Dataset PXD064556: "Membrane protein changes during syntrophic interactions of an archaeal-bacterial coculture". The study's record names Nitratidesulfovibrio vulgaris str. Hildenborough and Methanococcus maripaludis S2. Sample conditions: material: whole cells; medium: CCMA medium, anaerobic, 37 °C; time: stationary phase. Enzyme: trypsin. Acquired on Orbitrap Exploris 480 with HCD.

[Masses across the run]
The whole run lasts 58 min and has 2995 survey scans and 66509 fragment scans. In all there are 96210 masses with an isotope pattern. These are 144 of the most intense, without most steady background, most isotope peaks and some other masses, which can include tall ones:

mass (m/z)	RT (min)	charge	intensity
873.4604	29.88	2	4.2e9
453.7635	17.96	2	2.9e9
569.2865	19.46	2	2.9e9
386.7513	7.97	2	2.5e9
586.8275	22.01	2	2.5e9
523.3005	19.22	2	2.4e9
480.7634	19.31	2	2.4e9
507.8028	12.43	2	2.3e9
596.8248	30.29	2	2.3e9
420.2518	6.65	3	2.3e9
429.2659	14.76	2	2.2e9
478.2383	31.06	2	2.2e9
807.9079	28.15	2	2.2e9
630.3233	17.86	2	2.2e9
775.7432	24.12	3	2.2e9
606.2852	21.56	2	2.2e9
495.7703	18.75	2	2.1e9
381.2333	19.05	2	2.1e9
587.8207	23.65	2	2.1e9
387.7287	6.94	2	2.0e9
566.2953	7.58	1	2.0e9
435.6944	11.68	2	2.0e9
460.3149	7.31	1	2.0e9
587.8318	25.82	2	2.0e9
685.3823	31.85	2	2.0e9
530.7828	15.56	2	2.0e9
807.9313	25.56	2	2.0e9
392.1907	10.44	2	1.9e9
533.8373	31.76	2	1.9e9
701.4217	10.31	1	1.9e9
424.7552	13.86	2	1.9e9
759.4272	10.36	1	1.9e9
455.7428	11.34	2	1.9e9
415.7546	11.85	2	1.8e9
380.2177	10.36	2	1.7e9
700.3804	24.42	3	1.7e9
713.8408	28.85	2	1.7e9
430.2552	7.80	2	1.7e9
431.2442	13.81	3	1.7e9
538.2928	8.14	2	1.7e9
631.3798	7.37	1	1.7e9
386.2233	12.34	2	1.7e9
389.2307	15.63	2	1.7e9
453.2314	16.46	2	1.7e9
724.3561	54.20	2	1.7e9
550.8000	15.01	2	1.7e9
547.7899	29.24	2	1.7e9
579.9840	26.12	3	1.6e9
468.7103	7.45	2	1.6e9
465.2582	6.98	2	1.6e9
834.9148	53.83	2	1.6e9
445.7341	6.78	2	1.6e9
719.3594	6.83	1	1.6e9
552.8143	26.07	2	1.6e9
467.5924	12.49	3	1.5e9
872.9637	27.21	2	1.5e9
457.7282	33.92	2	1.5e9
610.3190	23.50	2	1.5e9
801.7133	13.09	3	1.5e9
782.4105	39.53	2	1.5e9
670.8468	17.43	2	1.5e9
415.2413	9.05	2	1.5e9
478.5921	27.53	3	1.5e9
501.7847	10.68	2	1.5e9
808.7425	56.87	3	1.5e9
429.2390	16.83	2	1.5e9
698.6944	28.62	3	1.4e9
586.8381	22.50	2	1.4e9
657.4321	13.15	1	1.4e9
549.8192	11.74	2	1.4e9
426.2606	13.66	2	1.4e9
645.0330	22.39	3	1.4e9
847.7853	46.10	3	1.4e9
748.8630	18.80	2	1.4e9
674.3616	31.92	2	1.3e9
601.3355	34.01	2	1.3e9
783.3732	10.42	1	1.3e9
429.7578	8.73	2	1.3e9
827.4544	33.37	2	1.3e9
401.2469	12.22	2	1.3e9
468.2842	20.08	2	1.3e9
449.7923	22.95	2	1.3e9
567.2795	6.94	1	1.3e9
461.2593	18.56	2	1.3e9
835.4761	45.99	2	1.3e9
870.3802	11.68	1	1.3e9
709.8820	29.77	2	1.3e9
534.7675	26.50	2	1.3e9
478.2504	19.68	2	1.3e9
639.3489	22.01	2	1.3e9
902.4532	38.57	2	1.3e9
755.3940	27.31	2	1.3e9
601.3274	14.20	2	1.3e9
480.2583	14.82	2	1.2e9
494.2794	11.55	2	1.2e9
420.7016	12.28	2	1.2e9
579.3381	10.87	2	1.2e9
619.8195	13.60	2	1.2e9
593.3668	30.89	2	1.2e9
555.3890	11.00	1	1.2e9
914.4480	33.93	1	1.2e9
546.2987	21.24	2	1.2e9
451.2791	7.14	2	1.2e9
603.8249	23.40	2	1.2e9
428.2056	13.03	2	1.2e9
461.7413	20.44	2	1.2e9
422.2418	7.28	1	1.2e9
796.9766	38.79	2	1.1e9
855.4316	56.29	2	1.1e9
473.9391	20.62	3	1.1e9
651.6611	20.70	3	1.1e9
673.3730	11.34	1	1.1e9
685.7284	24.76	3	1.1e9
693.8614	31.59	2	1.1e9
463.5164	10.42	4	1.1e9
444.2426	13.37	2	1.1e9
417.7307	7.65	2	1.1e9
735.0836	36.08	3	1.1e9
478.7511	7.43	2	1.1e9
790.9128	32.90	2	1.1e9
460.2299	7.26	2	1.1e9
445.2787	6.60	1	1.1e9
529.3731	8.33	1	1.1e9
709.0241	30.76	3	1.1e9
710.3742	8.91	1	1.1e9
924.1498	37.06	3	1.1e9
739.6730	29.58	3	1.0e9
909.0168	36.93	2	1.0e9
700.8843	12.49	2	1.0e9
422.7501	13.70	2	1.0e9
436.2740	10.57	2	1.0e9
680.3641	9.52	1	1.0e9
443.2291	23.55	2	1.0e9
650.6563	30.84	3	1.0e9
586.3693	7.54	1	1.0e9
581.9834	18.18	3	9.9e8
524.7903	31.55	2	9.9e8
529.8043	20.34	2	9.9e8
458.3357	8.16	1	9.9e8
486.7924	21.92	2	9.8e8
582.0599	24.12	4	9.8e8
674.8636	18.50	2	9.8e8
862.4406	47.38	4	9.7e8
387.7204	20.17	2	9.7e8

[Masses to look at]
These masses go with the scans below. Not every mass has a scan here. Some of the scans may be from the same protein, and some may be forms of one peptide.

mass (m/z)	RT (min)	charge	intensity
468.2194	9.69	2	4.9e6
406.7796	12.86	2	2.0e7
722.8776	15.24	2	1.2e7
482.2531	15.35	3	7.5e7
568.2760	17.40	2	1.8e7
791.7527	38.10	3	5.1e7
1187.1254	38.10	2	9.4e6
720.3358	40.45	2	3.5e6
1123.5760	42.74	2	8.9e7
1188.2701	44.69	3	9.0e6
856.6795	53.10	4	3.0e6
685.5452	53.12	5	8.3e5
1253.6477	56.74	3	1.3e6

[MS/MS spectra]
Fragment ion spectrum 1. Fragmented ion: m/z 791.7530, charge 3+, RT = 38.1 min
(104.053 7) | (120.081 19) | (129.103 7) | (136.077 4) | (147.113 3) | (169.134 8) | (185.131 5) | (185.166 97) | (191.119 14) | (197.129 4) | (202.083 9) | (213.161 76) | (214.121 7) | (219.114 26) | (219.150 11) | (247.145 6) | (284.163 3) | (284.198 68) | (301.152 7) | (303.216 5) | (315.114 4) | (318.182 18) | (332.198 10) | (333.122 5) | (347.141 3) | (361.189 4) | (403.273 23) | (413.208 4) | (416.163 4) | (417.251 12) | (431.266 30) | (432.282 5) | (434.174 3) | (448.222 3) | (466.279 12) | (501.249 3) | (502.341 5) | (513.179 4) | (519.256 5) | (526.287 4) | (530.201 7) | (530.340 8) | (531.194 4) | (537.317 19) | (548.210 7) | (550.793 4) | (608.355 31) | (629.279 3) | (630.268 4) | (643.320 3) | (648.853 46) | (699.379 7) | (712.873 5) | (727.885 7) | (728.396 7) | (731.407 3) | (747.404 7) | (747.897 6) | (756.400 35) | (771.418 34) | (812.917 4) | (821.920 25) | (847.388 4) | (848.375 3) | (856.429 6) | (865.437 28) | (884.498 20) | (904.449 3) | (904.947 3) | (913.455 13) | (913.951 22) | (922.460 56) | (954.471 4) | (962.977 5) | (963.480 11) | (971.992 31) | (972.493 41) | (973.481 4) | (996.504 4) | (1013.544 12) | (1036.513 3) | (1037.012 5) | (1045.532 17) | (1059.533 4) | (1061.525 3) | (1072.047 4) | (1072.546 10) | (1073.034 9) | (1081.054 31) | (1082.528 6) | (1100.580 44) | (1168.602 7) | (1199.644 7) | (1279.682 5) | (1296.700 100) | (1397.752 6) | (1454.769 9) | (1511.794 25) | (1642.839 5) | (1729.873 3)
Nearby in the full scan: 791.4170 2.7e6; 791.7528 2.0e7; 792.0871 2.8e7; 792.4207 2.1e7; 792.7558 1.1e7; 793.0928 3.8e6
ID: VIAFVNSMGGTPVSELYAAYRK
Match confidence: secure
Protein: phosphoenolpyruvate--glycerone phosphotransferase (DVU_0979, Q72DF0, Nitratidesulfovibrio vulgaris)
Peak identities: imm. M at 104.053 | imm. F at 120.081 | y1-18 at 129.103 | imm. Y at 136.077 | y1 at 147.113 | internal-PV-28 at 169.134 | internal-IA at 185.131 | a2 at 185.166 | internal-AF-28 at 191.119 | internal-PV at 197.129 | internal-NS at 202.083 | b2 at 213.161 | internal-VN at 214.121 | internal-AF at 219.114 | internal-FV-28 at 219.150 | internal-FV at 247.145 | internal-PVS at 284.163 | b3 at 284.198 | internal-VNS at 301.152 | y2 at 303.216 | internal-NSM-18 at 315.114 | internal-AFV at 318.182 | internal-IAF at 332.198 | internal-NSM at 333.122 | internal-MGGT at 347.141 | internal-FVN at 361.189 | a4 at 403.273 | b4 at 431.266 | internal-FVNS at 448.222 | y3 at 466.279 | a5 at 502.341 | internal-PVSEL at 526.287 | b5 at 530.340 | y4 at 537.317 | y9^2 at 550.793 | y5 at 608.355 | y11^2 at 648.853 | y12^2 at 699.379 | y13^2 at 727.885 | b7 at 731.407 | y14^2 at 756.400 | y6 at 771.418 | y15-18^2 at 812.917 | y15^2 at 821.920 | y16-18^2 at 856.429 | y16^2 at 865.437 | y7 at 884.498 | y17-18^2 at 913.455 | y17-17^2 at 913.951 | y17^2 at 922.460 | y18-18^2 at 962.977 | y18-17^2 at 963.480 | y18^2 at 971.992 | y18^2+i at 972.493 | y8 at 1013.544 | y19-18^2 at 1036.513 | y19-17^2 at 1037.012 | y19^2 at 1045.532 | b11-18 at 1059.533 | y20-18^2 at 1072.047 | y20-18^2+i at 1072.546 | y20^2 at 1081.054 | y9 at 1100.580 | y10 at 1199.644 | y11-17 at 1279.682 | y11 at 1296.700 | y12 at 1397.752 | y13 at 1454.769 | y14 at 1511.794 | y15 at 1642.839 | y16 at 1729.873

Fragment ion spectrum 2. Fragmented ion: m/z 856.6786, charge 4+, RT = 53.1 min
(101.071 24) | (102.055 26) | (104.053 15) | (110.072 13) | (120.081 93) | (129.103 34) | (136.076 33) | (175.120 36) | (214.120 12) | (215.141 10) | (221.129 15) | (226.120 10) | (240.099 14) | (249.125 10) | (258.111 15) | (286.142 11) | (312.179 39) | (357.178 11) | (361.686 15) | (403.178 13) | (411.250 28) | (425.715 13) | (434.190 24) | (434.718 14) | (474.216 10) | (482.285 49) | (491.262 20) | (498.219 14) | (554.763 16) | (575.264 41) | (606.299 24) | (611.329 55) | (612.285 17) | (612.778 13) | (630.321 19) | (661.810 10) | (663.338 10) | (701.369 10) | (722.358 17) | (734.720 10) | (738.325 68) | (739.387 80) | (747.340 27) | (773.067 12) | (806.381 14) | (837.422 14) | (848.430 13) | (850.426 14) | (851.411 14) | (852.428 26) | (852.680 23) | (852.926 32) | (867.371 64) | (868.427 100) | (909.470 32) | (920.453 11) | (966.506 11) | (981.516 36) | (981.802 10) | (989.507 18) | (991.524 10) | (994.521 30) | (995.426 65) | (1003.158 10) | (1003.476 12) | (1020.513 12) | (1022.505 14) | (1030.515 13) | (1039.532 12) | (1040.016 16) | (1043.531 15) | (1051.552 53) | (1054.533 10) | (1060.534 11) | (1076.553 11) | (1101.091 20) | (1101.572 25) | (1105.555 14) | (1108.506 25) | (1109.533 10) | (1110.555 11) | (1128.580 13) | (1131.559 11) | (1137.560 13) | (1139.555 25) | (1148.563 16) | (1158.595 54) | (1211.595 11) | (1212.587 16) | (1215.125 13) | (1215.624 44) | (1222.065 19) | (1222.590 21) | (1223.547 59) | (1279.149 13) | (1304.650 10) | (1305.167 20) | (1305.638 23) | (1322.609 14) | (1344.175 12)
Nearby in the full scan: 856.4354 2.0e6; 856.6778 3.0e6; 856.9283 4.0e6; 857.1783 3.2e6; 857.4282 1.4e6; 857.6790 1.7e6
ID: RMDATYEQLDVNGILKETMSFLEQEAVHR
Match confidence: secure
Protein: histidine kinase (DVU_2962, Q726Z4, Nitratidesulfovibrio vulgaris)
Peak identities: imm. Q at 101.071 | imm. E at 102.055 | imm. M at 104.053 | imm. H at 110.072 | imm. F at 120.081 | imm. Y at 136.076 | y1 at 175.120 | internal-VN at 214.120 | internal-EQ-18 at 240.099 | internal-EQ at 258.111 | y2 at 312.179 | internal-QLD at 357.178 | y6-17^2 at 361.686 | b3 at 403.178 | y3 at 411.250 | y7-18^2 at 425.715 | b7^2 at 434.190 | y7^2 at 434.718 | b4 at 474.216 | y4 at 482.285 | y8^2 at 491.262 | b8^2 at 498.219 | b9^2 at 554.763 | b5 at 575.264 | y5 at 611.329 | b10^2 at 612.285 | b11^2 at 661.810 | y18^3 at 701.369 | y6-17 at 722.358 | b6 at 738.325 | y6 at 739.387 | b13^2 at 747.340 | y7-18 at 850.426 | y7-17 at 851.411 | precursor-17^4 at 852.428 | precursor-17^4+i at 852.680 | y14^2 at 852.926 | b7 at 867.371 | y7 at 868.427 | y15^2 at 909.470 | y8 at 981.516 | y17^2 at 994.521 | b8 at 995.426 | b18-18^2 at 1030.515 | b18^2 at 1039.532 | y18^2 at 1051.552 | y19^2 at 1101.091 | b9 at 1108.506 | y9 at 1128.580 | b20-18^2 at 1139.555 | b20^2 at 1148.563 | y20^2 at 1158.595 | y21^2 at 1215.125 | y10 at 1215.624 | b10 at 1223.547 | y22^2 at 1279.149 | b11 at 1322.609

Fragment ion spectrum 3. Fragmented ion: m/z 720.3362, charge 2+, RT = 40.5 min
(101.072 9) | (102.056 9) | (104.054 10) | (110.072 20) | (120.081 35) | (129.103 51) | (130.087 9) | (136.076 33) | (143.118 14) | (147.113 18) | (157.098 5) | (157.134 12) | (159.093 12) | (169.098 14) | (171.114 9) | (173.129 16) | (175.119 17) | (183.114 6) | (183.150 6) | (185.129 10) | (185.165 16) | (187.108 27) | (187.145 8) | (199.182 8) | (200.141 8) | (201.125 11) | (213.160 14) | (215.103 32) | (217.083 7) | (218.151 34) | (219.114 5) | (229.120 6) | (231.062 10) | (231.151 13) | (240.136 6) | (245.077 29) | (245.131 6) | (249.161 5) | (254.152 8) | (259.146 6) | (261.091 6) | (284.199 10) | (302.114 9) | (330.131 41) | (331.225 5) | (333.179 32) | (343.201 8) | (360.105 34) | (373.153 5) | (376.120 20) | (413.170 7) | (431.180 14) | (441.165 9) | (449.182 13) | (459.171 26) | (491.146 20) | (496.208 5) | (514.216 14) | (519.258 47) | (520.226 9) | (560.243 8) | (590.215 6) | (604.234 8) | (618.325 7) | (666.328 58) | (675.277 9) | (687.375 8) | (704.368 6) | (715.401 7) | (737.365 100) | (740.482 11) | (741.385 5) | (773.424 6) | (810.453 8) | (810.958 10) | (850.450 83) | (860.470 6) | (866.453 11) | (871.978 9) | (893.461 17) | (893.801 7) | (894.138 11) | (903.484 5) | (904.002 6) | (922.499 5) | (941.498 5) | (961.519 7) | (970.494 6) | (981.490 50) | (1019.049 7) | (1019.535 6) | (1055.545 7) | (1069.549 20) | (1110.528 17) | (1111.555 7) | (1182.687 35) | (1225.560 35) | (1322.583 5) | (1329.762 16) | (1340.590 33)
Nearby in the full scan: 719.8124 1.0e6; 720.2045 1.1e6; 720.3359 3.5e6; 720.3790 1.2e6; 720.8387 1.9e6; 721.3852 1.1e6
ID: VDDEMLAFWDAK
Match confidence: secure
Protein: phosphoenolpyruvate--glycerone phosphotransferase (DVU_0979, Q72DF0, Nitratidesulfovibrio vulgaris)
Peak identities: imm. E at 102.056 | imm. M at 104.054 | imm. F at 120.081 | y1-18 at 129.103 | y1-17 at 130.087 | y1 at 147.113 | internal-LA-28 at 157.134 | imm. W at 159.093 | internal-LA at 185.129 | a2 at 187.108 | y2-18 at 200.141 | y2-17 at 201.125 | b2 at 215.103 | internal-DE-28 at 217.083 | y2 at 218.151 | internal-AF at 219.114 | internal-DD at 231.062 | internal-DE at 245.077 | internal-ML at 245.131 | internal-EM at 261.091 | internal-WD at 302.114 | b3 at 330.131 | y3 at 333.179 | internal-DDE at 360.105 | internal-WDA at 373.153 | internal-DEM at 376.120 | a4 at 431.180 | b4-18 at 441.165 | internal-FWD at 449.182 | b4 at 459.171 | internal-DDEM at 491.146 | y4 at 519.258 | b5 at 590.215 | y5 at 666.328 | y6 at 737.365 | y7 at 850.450 | y8 at 981.490 | y9 at 1110.528 | y10 at 1225.560 | y11-18 at 1322.583 | y11 at 1340.590

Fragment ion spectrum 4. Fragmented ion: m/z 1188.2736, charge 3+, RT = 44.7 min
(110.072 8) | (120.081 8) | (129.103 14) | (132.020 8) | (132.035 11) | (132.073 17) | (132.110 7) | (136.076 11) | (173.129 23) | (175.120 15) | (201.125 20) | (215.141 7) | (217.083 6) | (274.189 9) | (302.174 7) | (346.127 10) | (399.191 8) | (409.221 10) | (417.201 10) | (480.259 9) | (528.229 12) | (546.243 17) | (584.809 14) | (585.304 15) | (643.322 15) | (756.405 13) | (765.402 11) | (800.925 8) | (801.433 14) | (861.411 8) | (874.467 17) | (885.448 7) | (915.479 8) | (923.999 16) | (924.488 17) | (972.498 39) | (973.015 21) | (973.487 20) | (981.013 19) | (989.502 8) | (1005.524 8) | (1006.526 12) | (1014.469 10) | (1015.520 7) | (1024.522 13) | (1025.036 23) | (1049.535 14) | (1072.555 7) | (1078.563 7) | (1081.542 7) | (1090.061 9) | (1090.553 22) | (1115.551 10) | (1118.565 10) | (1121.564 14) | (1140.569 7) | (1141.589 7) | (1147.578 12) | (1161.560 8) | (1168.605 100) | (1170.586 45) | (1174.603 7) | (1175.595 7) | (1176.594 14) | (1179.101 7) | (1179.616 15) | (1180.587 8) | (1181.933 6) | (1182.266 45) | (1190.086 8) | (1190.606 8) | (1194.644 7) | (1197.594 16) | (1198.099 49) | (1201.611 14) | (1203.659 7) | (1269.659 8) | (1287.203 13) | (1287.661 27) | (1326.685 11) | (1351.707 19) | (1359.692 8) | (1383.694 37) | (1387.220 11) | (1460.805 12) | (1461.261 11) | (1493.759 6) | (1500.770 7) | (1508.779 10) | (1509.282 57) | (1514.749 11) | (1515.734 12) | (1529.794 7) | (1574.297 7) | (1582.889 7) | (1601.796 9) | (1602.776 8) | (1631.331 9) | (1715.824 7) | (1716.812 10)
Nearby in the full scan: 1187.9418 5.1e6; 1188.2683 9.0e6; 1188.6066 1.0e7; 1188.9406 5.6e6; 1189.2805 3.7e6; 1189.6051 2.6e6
ID: SLTDEPFAKGDRVIAFVN(deam)SMGGTPVSELYAAYR
Match confidence: uncertain
Protein: phosphoenolpyruvate--glycerone phosphotransferase (DVU_0979, Q72DF0, Nitratidesulfovibrio vulgaris), if the peptide is right
Peak identities: imm. F at 120.081 | imm. Y at 136.076 | a2 at 173.129 | y1 at 175.120 | b2 at 201.125 | internal-LT at 215.141 | internal-TD at 217.083 | b3 at 302.174 | internal-TDE at 346.127 | b4-18 at 399.191 | y3 at 409.221 | b4 at 417.201 | y4 at 480.259 | b5-18 at 528.229 | b5 at 546.243 | y10^2 at 584.809 | y5 at 643.322 | y6 at 756.405 | b14^2 at 765.402 | b15^2 at 800.925 | b15^2+i at 801.433 | b8 at 861.411 | b16^2 at 874.467 | y7 at 885.448 | b17-17^2 at 915.479 | b17^2 at 923.999 | b18-18^2 at 972.498 | b18-17^2 at 973.015 | b9 at 989.502 | b19^2 at 1025.036 | b20-18^2 at 1081.542 | b20^2 at 1090.553 | y31^3 at 1121.564 | b22^2 at 1147.578 | b11 at 1161.560 | y10 at 1168.605 | precursor-18^3 at 1182.266 | b23^2 at 1198.099 | y22^2 at 1201.611 | y11 at 1269.659 | y24^2 at 1287.661 | y12 at 1326.685 | y25^2 at 1351.707 | y13 at 1383.694 | y26^2 at 1387.220 | y28-17^2 at 1500.770 | y28^2 at 1509.282 | y14 at 1514.749 | b14 at 1529.794 | y15 at 1601.796 | y30^2 at 1631.331 | y16 at 1716.812

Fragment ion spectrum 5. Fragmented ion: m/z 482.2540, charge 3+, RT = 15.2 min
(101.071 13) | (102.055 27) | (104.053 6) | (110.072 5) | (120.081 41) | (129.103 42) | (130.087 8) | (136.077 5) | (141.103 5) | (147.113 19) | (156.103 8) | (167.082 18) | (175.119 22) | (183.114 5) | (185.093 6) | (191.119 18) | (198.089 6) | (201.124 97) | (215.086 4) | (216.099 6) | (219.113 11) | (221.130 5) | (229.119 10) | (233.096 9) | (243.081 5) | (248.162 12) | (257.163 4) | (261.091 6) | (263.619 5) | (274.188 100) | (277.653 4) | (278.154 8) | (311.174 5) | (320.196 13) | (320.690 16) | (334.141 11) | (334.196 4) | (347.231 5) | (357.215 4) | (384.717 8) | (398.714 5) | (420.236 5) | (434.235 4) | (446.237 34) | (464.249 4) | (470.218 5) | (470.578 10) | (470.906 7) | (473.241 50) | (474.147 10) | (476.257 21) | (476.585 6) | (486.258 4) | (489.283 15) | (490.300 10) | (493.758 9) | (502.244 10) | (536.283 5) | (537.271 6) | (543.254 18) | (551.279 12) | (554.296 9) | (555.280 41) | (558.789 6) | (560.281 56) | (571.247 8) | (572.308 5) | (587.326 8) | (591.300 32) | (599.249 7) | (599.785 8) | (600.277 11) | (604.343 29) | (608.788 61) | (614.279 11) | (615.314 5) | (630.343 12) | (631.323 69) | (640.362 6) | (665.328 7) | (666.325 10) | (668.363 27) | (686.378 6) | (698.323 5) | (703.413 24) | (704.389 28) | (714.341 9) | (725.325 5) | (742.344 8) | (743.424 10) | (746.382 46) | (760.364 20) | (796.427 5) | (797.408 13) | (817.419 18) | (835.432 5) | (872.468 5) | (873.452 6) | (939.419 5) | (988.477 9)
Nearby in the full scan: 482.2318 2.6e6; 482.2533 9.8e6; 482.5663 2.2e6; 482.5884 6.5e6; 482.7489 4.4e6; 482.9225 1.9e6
ID: QSIKDIEANGDVR
Match confidence: secure
Protein: Nucleic acid-binding protein, putative (DVU_2141, Q72A56, Nitratidesulfovibrio vulgaris)
Peak identities: a1 at 101.071 | imm. E at 102.055 | y1 at 175.119 | b2-18 at 198.089 | b2 at 216.099 | y2-17 at 257.163 | y2 at 274.188 | b5-18^2 at 277.653 | b3-18 at 311.174 | b6-18^2 at 334.196 | internal-IKD at 357.215 | b7-18^2 at 398.714 | b8-18^2 at 434.235 | y4 at 446.237 | internal-KDIE at 486.258 | y5-17 at 543.254 | b5-18 at 554.296 | b5-17 at 555.280 | y10^2 at 558.789 | y5 at 560.281 | b5 at 572.308 | y6 at 631.323 | b6-17 at 668.363 | y7-18 at 742.344 | y7 at 760.364 | b7-18 at 796.427 | b7-17 at 797.408 | y8 at 873.452 | y9 at 988.477

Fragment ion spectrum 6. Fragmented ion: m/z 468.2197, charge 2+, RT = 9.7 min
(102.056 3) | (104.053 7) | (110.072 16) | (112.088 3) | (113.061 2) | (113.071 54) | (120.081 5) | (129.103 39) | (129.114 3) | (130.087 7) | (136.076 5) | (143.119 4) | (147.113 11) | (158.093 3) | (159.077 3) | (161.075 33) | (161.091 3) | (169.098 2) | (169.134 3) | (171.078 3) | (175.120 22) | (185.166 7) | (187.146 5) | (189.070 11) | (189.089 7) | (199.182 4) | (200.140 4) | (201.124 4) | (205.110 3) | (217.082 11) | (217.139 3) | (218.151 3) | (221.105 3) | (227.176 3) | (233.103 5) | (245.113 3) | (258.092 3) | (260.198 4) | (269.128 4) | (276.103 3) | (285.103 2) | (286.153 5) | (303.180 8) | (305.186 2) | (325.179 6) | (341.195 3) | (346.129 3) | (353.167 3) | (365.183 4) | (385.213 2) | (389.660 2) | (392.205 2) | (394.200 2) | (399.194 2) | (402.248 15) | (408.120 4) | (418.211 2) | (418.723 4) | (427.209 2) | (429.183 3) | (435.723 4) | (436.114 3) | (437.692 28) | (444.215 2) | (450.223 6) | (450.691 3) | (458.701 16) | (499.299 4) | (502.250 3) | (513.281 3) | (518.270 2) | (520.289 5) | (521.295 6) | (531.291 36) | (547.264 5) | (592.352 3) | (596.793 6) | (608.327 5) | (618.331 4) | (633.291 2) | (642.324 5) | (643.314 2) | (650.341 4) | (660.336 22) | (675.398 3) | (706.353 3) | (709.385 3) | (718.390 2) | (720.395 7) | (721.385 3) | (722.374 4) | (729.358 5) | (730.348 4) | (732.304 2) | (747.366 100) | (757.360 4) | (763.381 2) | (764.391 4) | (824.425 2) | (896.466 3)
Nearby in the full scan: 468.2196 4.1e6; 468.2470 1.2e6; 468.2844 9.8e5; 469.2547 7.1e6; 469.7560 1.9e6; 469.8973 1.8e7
ID: GMSEEVQR
Match confidence: secure
Protein: histidine kinase (DVU_2962, Q726Z4, Nitratidesulfovibrio vulgaris)
Peak identities: imm. E at 102.056 | imm. M at 104.053 | imm. R-17 at 112.088 | imm. R at 129.114 | y1-17 at 158.093 | a2 at 161.075 | y1 at 175.120 | b2 at 189.070 | internal-SE-28 at 189.089 | internal-SE at 217.082 | b3-18 at 258.092 | b3 at 276.103 | y2-17 at 286.153 | y2 at 303.180 | internal-SEE at 346.129 | y6-18^2 at 365.183 | y3 at 402.248 | y4-18 at 513.281 | y4 at 531.291 | y5-18 at 642.324 | y5-17 at 643.314 | y5 at 660.336 | y6-18 at 729.358 | y6 at 747.366

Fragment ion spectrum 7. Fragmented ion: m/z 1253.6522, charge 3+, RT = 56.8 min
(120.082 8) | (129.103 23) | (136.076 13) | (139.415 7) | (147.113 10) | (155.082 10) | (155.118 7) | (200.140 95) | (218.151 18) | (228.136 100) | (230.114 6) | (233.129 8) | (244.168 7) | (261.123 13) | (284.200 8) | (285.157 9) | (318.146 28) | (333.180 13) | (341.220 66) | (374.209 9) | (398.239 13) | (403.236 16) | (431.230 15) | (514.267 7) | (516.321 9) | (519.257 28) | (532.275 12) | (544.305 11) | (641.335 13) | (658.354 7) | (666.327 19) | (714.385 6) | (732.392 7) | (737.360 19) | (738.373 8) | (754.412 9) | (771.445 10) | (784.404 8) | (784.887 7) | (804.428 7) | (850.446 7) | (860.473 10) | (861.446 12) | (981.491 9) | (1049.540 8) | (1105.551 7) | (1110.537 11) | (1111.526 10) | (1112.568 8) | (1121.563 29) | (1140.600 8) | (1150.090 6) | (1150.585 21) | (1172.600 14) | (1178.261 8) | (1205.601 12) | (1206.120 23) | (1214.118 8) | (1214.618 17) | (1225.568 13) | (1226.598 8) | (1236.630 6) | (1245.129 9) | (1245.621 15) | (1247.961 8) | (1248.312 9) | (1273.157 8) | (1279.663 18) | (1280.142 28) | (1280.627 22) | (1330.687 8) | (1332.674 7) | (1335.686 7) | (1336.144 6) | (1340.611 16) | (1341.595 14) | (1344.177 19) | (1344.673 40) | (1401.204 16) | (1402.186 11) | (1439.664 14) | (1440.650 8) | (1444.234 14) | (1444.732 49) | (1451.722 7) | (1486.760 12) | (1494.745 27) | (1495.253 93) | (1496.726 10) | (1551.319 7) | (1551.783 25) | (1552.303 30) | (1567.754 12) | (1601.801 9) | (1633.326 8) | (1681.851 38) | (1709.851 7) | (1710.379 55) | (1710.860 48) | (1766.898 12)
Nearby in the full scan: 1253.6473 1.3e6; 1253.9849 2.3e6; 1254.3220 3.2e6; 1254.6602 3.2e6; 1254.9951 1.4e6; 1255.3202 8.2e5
Relative to scan 3, the neutral mass is about 2319.28 Da heavier. Shared peaks include scan 3's y3, y4, y5, y6, y7, y8, y9 and y10.
ID: NLIGPYITSLEMQGFSITLLKVDDEMLAFWDAK
Match confidence: secure
Protein: phosphoenolpyruvate--glycerone phosphotransferase (DVU_0979, Q72DF0, Nitratidesulfovibrio vulgaris)
Peak identities: imm. F at 120.082 | y1-18 at 129.103 | imm. Y at 136.076 | y1 at 147.113 | a2 at 200.140 | y2 at 218.151 | b2 at 228.136 | internal-LIG at 284.200 | internal-GPY at 318.146 | y3 at 333.180 | b3 at 341.220 | internal-PYI at 374.209 | b4 at 398.239 | internal-IGPY at 431.230 | y4 at 519.257 | b6-17 at 641.335 | b6 at 658.354 | y5 at 666.327 | y6 at 737.360 | b7-17 at 754.412 | b7 at 771.445 | y7 at 850.446 | y8 at 981.491 | y9 at 1110.537 | y19-18^2 at 1112.568 | y19^2 at 1121.563 | y20^2 at 1150.090 | y21-17^2 at 1205.601 | y21^2 at 1214.118 | y21^2+i at 1214.618 | y10 at 1225.568 | precursor-17^3 at 1247.961 | b12 at 1332.674 | y23^2 at 1344.177 | y23^2+i at 1344.673 | y12 at 1439.664 | y25^2 at 1444.234 | y26^2 at 1494.745 | y26^2+i at 1495.253 | y13 at 1567.754 | y30^2 at 1709.851

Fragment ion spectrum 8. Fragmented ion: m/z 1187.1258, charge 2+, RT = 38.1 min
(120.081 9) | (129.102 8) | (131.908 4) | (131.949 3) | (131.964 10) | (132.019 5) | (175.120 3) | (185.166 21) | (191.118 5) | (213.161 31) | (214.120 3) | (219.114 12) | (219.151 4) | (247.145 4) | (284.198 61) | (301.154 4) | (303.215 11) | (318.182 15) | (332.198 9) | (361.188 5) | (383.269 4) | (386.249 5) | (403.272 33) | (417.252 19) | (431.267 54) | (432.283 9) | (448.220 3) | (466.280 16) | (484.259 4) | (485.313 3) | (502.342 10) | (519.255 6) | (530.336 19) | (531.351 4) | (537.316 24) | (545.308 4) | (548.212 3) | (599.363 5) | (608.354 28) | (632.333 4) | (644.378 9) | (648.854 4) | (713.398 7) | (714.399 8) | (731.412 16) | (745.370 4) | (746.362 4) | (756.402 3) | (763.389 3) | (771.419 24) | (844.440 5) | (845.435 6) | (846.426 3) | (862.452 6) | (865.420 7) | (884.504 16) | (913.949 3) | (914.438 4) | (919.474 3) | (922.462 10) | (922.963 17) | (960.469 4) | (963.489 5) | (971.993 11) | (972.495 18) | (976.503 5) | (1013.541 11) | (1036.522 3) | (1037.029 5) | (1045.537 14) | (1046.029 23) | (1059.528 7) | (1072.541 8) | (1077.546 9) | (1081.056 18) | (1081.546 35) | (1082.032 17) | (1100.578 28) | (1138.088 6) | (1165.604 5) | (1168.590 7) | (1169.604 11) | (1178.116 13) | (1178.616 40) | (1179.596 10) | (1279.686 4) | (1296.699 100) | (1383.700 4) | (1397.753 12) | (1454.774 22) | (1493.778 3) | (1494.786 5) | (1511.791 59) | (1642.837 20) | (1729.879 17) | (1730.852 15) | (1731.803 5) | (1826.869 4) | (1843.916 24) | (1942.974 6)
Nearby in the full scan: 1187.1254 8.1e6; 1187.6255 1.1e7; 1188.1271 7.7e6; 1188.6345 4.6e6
The same neutral mass as scan 1, at another charge and at about the same time. Recurring here: that scan's y13, y14, y14^2, y15, y16, y17^2, y18^2 and y20^2.
ID: VIAFVNSMGGTPVSELYAAYRK
Match confidence: secure
Protein: phosphoenolpyruvate--glycerone phosphotransferase (DVU_0979, Q72DF0, Nitratidesulfovibrio vulgaris)
Peak identities: imm. F at 120.081 | y1-18 at 129.102 | a2 at 185.166 | internal-AF-28 at 191.118 | b2 at 213.161 | internal-VN at 214.120 | internal-AF at 219.114 | internal-FV-28 at 219.151 | internal-FV at 247.145 | b3 at 284.198 | internal-VNS at 301.154 | y2 at 303.215 | internal-AFV at 318.182 | internal-IAF at 332.198 | internal-FVN at 361.188 | a4 at 403.272 | b4 at 431.267 | internal-FVNS at 448.220 | y3 at 466.280 | a5 at 502.342 | b5 at 530.336 | y4 at 537.316 | y5 at 608.354 | b6 at 644.378 | y11^2 at 648.854 | b7-18 at 713.398 | b7 at 731.412 | y14^2 at 756.402 | y6 at 771.419 | b8-18 at 844.440 | b8-17 at 845.435 | b8 at 862.452 | y7 at 884.504 | y17-17^2 at 913.949 | b9 at 919.474 | y17^2 at 922.462 | y17^2+i at 922.963 | y18^2 at 971.993 | y18^2+i at 972.495 | b10 at 976.503 | y8 at 1013.541 | y19-18^2 at 1036.522 | y19-18^2+i at 1037.029 | b11-18 at 1059.528 | y20-17^2 at 1072.541 | b11 at 1077.546 | y20^2 at 1081.056 | y9 at 1100.578 | precursor-18^2 at 1178.116 | precursor-17^2 at 1178.616 | y11-17 at 1279.686 | y11 at 1296.699 | y12 at 1397.753 | y13 at 1454.774 | y14-18 at 1493.778 | y14-18+i at 1494.786 | y14 at 1511.791 | y15 at 1642.837 | y16 at 1729.879 | y17-17 at 1826.869 | y17 at 1843.916 | y18 at 1942.974

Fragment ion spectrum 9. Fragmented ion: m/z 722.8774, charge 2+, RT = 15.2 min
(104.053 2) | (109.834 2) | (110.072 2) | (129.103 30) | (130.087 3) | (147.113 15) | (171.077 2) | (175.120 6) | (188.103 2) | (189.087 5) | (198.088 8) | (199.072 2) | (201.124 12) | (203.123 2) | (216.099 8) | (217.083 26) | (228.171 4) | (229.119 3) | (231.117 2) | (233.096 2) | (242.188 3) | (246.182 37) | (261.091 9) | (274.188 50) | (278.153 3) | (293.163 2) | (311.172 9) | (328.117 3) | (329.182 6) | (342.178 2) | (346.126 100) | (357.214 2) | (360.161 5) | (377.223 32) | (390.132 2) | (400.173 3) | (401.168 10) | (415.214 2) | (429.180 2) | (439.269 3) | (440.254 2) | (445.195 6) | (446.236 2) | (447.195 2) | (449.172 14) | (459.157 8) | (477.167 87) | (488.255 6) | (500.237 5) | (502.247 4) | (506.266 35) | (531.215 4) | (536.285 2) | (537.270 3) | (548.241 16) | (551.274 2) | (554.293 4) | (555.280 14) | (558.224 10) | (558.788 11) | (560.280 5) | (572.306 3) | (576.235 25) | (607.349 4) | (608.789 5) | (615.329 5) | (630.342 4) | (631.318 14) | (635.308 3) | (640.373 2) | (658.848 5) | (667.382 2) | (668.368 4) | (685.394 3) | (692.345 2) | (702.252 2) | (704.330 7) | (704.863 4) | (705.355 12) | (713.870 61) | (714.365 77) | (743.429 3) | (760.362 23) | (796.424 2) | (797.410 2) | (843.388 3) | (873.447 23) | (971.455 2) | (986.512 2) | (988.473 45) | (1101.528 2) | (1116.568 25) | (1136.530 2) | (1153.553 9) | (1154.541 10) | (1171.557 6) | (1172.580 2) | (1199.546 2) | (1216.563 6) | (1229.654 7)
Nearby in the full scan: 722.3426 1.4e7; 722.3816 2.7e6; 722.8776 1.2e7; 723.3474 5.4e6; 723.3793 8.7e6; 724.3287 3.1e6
The same neutral mass as scan 5, in a different charge state and at about the same time. Shared peaks include that scan's y2, y4, y5, y6, y7, y8, y9 and y10^2.
ID: QSIKDIEANGDVR
Match confidence: secure
Protein: Nucleic acid-binding protein, putative (DVU_2141, Q72A56, Nitratidesulfovibrio vulgaris)
Peak identities: y1 at 175.120 | a2 at 188.103 | b2-18 at 198.088 | b2-17 at 199.072 | internal-SI at 201.124 | b2 at 216.099 | internal-DI at 229.119 | internal-IK at 242.188 | y2 at 274.188 | b3-18 at 311.172 | b3 at 329.182 | internal-IKD at 357.214 | b4-18 at 439.269 | b4-17 at 440.254 | y4 at 446.236 | b5-18 at 554.293 | b5-17 at 555.280 | y10^2 at 558.788 | y5 at 560.280 | b5 at 572.306 | y11^2 at 615.329 | y6 at 631.318 | y12^2 at 658.848 | b6-18 at 667.382 | b6-17 at 668.368 | b6 at 685.394 | precursor-18^2 at 713.870 | precursor-17^2 at 714.365 | y7 at 760.362 | b7-18 at 796.424 | b7-17 at 797.410 | y8 at 873.447 | y9-17 at 971.455 | y9 at 988.473 | y10 at 1116.568 | b11-18 at 1153.553 | b11-17 at 1154.541 | b11 at 1171.557 | y11 at 1229.654

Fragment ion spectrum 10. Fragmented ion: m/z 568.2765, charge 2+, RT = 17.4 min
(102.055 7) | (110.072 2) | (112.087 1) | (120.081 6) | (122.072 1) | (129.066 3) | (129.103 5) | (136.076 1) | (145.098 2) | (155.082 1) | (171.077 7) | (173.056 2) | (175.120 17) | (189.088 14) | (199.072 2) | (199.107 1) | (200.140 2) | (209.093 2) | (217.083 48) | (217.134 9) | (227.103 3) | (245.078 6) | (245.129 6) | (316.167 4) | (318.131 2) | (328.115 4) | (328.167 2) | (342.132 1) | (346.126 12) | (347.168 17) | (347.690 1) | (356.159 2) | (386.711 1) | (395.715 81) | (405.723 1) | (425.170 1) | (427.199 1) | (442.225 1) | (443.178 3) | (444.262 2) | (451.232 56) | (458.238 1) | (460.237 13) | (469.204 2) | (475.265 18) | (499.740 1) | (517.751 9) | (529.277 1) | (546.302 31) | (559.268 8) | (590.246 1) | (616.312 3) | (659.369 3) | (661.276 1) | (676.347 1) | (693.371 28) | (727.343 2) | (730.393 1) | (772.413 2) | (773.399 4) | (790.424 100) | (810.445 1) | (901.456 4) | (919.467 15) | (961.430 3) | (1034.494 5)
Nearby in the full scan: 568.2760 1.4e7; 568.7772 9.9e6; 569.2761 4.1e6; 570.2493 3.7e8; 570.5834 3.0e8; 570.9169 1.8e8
ID: TDEPFAKGDR
Match confidence: secure
Protein: phosphoenolpyruvate--glycerone phosphotransferase (DVU_0979, Q72DF0, Nitratidesulfovibrio vulgaris)
Peak identities: imm. E at 102.055 | imm. R-17 at 112.087 | imm. F at 120.081 | internal-GD at 173.056 | y1 at 175.120 | a2 at 189.088 | b2-18 at 199.072 | internal-EP-28 at 199.107 | internal-AK at 200.140 | internal-EP-18 at 209.093 | b2 at 217.083 | internal-PF-28 at 217.134 | internal-EP at 227.103 | internal-DE at 245.078 | internal-PF at 245.129 | internal-PFA at 316.167 | a3 at 318.131 | b3-18 at 328.115 | internal-DEP at 342.132 | b3 at 346.126 | y3 at 347.168 | y7-18^2 at 386.711 | y7^2 at 395.715 | b4-18 at 425.170 | b4 at 443.178 | internal-PFAK at 444.262 | y8-18^2 at 451.232 | y4-17 at 458.238 | y8^2 at 460.237 | y4 at 475.265 | y9^2 at 517.751 | y5-17 at 529.277 | y5 at 546.302 | precursor-18^2 at 559.268 | b5 at 590.246 | internal-PFAKGD at 616.312 | y6-17 at 676.347 | y6 at 693.371 | y7-18 at 772.413 | y7-17 at 773.399 | y7 at 790.424 | y8-18 at 901.456 | y8 at 919.467 | b9 at 961.430 | y9 at 1034.494

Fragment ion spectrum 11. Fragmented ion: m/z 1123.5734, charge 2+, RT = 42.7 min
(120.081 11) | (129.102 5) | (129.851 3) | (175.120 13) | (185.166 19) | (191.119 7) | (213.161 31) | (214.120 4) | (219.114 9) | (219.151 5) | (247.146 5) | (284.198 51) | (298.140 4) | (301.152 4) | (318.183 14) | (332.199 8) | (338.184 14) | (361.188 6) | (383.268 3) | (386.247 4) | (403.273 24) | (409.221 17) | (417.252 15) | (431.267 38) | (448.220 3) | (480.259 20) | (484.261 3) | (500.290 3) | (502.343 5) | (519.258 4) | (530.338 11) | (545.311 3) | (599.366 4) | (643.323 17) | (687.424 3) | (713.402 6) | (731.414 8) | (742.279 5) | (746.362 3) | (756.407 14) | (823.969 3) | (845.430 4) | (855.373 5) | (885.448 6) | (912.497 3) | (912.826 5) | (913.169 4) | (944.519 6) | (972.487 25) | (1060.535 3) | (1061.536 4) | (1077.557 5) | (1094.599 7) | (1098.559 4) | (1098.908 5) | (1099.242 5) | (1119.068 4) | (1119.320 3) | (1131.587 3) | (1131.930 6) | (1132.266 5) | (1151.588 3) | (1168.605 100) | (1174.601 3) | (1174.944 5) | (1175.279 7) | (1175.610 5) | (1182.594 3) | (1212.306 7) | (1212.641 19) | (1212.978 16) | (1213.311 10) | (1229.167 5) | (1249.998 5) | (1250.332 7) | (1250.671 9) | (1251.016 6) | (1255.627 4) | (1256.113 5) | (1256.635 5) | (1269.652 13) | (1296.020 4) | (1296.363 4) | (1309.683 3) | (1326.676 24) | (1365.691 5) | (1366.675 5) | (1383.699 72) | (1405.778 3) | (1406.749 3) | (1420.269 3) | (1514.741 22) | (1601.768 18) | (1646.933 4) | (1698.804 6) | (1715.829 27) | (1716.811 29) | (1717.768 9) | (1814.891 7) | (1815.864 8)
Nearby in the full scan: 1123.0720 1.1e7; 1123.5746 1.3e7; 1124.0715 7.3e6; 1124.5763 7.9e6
ID: VIAFVNSMGGTPVSELYAAYR as its M+1 isotope
Match confidence: secure
Protein: phosphoenolpyruvate--glycerone phosphotransferase (DVU_0979, Q72DF0, Nitratidesulfovibrio vulgaris)
Peak identities: imm. F at 120.081 | y1 at 175.120 | a2 at 185.166 | internal-AF-28 at 191.119 | b2 at 213.161 | internal-VN at 214.120 | internal-AF at 219.114 | internal-FV-28 at 219.151 | internal-FV at 247.146 | b3 at 284.198 | internal-VNS at 301.152 | internal-AFV at 318.183 | internal-IAF at 332.199 | y2 at 338.184 | internal-FVN at 361.188 | a4 at 403.273 | y3 at 409.221 | b4 at 431.267 | internal-FVNS at 448.220 | y4 at 480.259 | a5 at 502.343 | b5 at 530.338 | y5 at 643.323 | b7-18 at 713.402 | b7 at 731.414 | y6 at 756.407 | b8-17 at 845.430 | y7 at 885.448 | y8 at 972.487 | y10-17 at 1151.588 | y10 at 1168.605 | b12 at 1174.601 | b12+i at 1175.610 | b13-17 at 1256.635 | y11 at 1269.652 | y12 at 1326.676 | y13-18 at 1365.691 | y13-17 at 1366.675 | y13 at 1383.699 | y14 at 1514.741 | y15 at 1601.768 | y16 at 1715.829 | y17 at 1814.891

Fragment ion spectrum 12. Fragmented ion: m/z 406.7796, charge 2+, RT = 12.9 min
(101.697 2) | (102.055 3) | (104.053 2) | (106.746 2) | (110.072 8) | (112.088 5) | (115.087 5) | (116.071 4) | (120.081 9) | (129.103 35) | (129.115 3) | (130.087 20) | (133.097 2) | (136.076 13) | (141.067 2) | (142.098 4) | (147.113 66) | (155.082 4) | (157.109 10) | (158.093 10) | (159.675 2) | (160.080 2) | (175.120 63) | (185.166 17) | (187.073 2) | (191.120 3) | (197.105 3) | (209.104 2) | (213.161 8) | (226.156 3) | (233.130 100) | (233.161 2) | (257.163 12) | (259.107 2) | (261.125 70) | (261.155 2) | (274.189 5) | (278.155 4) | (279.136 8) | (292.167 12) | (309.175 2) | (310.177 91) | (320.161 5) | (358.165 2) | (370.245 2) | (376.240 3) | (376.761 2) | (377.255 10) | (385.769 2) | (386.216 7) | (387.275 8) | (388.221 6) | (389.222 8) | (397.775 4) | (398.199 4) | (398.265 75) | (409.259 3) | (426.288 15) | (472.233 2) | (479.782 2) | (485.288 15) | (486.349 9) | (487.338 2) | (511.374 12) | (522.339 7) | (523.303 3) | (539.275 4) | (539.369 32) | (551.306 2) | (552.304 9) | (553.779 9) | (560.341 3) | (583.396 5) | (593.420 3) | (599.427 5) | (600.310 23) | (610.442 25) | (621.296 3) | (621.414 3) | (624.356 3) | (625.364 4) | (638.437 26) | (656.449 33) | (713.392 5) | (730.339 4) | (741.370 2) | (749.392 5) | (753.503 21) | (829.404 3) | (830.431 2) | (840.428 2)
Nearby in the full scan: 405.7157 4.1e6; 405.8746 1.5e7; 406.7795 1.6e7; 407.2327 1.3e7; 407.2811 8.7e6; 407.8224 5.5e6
ID: RGIVIVR
Match confidence: secure
Protein: phosphoenolpyruvate--glycerone phosphotransferase (DVU_0979, Q72DF0, Nitratidesulfovibrio vulgaris)
Peak identities: imm. R-17 at 112.088 | a1 at 129.115 | y1-18 at 157.109 | y1-17 at 158.093 | y1 at 175.120 | b2-17 at 197.105 | y2-17 at 257.163 | y2 at 274.189 | y3-17 at 370.245 | y3 at 387.275 | precursor-18^2 at 397.775 | precursor-17^2 at 398.265 | b4-17 at 409.259 | b4 at 426.288 | a5 at 511.374 | b5-17 at 522.339 | b5 at 539.369 | y5 at 599.427 | a6 at 610.442 | b6-17 at 621.414 | b6 at 638.437 | y6 at 656.449

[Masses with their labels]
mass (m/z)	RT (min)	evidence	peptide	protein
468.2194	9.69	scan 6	GMSEEVQR	histidine kinase (Q726Z4)
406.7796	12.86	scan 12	RGIVIVR	phosphoenolpyruvate--glycerone phosphotransferase (Q72DF0)
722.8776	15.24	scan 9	QSIKDIEANGDVR	Nucleic acid-binding protein, putative (Q72A56)
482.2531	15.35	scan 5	QSIKDIEANGDVR	Nucleic acid-binding protein, putative (Q72A56)
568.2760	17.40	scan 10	TDEPFAKGDR	phosphoenolpyruvate--glycerone phosphotransferase (Q72DF0)
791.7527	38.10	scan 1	VIAFVNSMGGTPVSELYAAYRK	phosphoenolpyruvate--glycerone phosphotransferase (Q72DF0)
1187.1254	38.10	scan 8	VIAFVNSMGGTPVSELYAAYRK	phosphoenolpyruvate--glycerone phosphotransferase (Q72DF0)
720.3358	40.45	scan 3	VDDEMLAFWDAK	phosphoenolpyruvate--glycerone phosphotransferase (Q72DF0)
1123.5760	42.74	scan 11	VIAFVNSMGGTPVSELYAAYR as its M+1 isotope	phosphoenolpyruvate--glycerone phosphotransferase (Q72DF0)
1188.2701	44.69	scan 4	SLTDEPFAKGDRVIAFVN(deam)SMGGTPVSELYAAYR (uncertain)	phosphoenolpyruvate--glycerone phosphotransferase (Q72DF0), if the peptide is right
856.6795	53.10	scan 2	RMDATYEQLDVNGILKETMSFLEQEAVHR	histidine kinase (Q726Z4)
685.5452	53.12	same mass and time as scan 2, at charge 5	RMDATYEQLDVNGILKETMSFLEQEAVHR	histidine kinase (Q726Z4)
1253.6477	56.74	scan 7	NLIGPYITSLEMQGFSITLLKVDDEMLAFWDAK	phosphoenolpyruvate--glycerone phosphotransferase (Q72DF0)

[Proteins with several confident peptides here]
- Scans 1, 3, 7, 8, 10, 11 and 12: 6 peptides of phosphoenolpyruvate--glycerone phosphotransferase (DVU_0979, Q72DF0, Nitratidesulfovibrio vulgaris). These scans cover residues 267-298 and 306-345 of its 354 residues. Scan 4 may belong here too.
- Scans 2 and 6: 2 peptides of histidine kinase (DVU_2962, Q726Z4, Nitratidesulfovibrio vulgaris). These scans cover residues 416-444 and 509-516 of its 577 residues.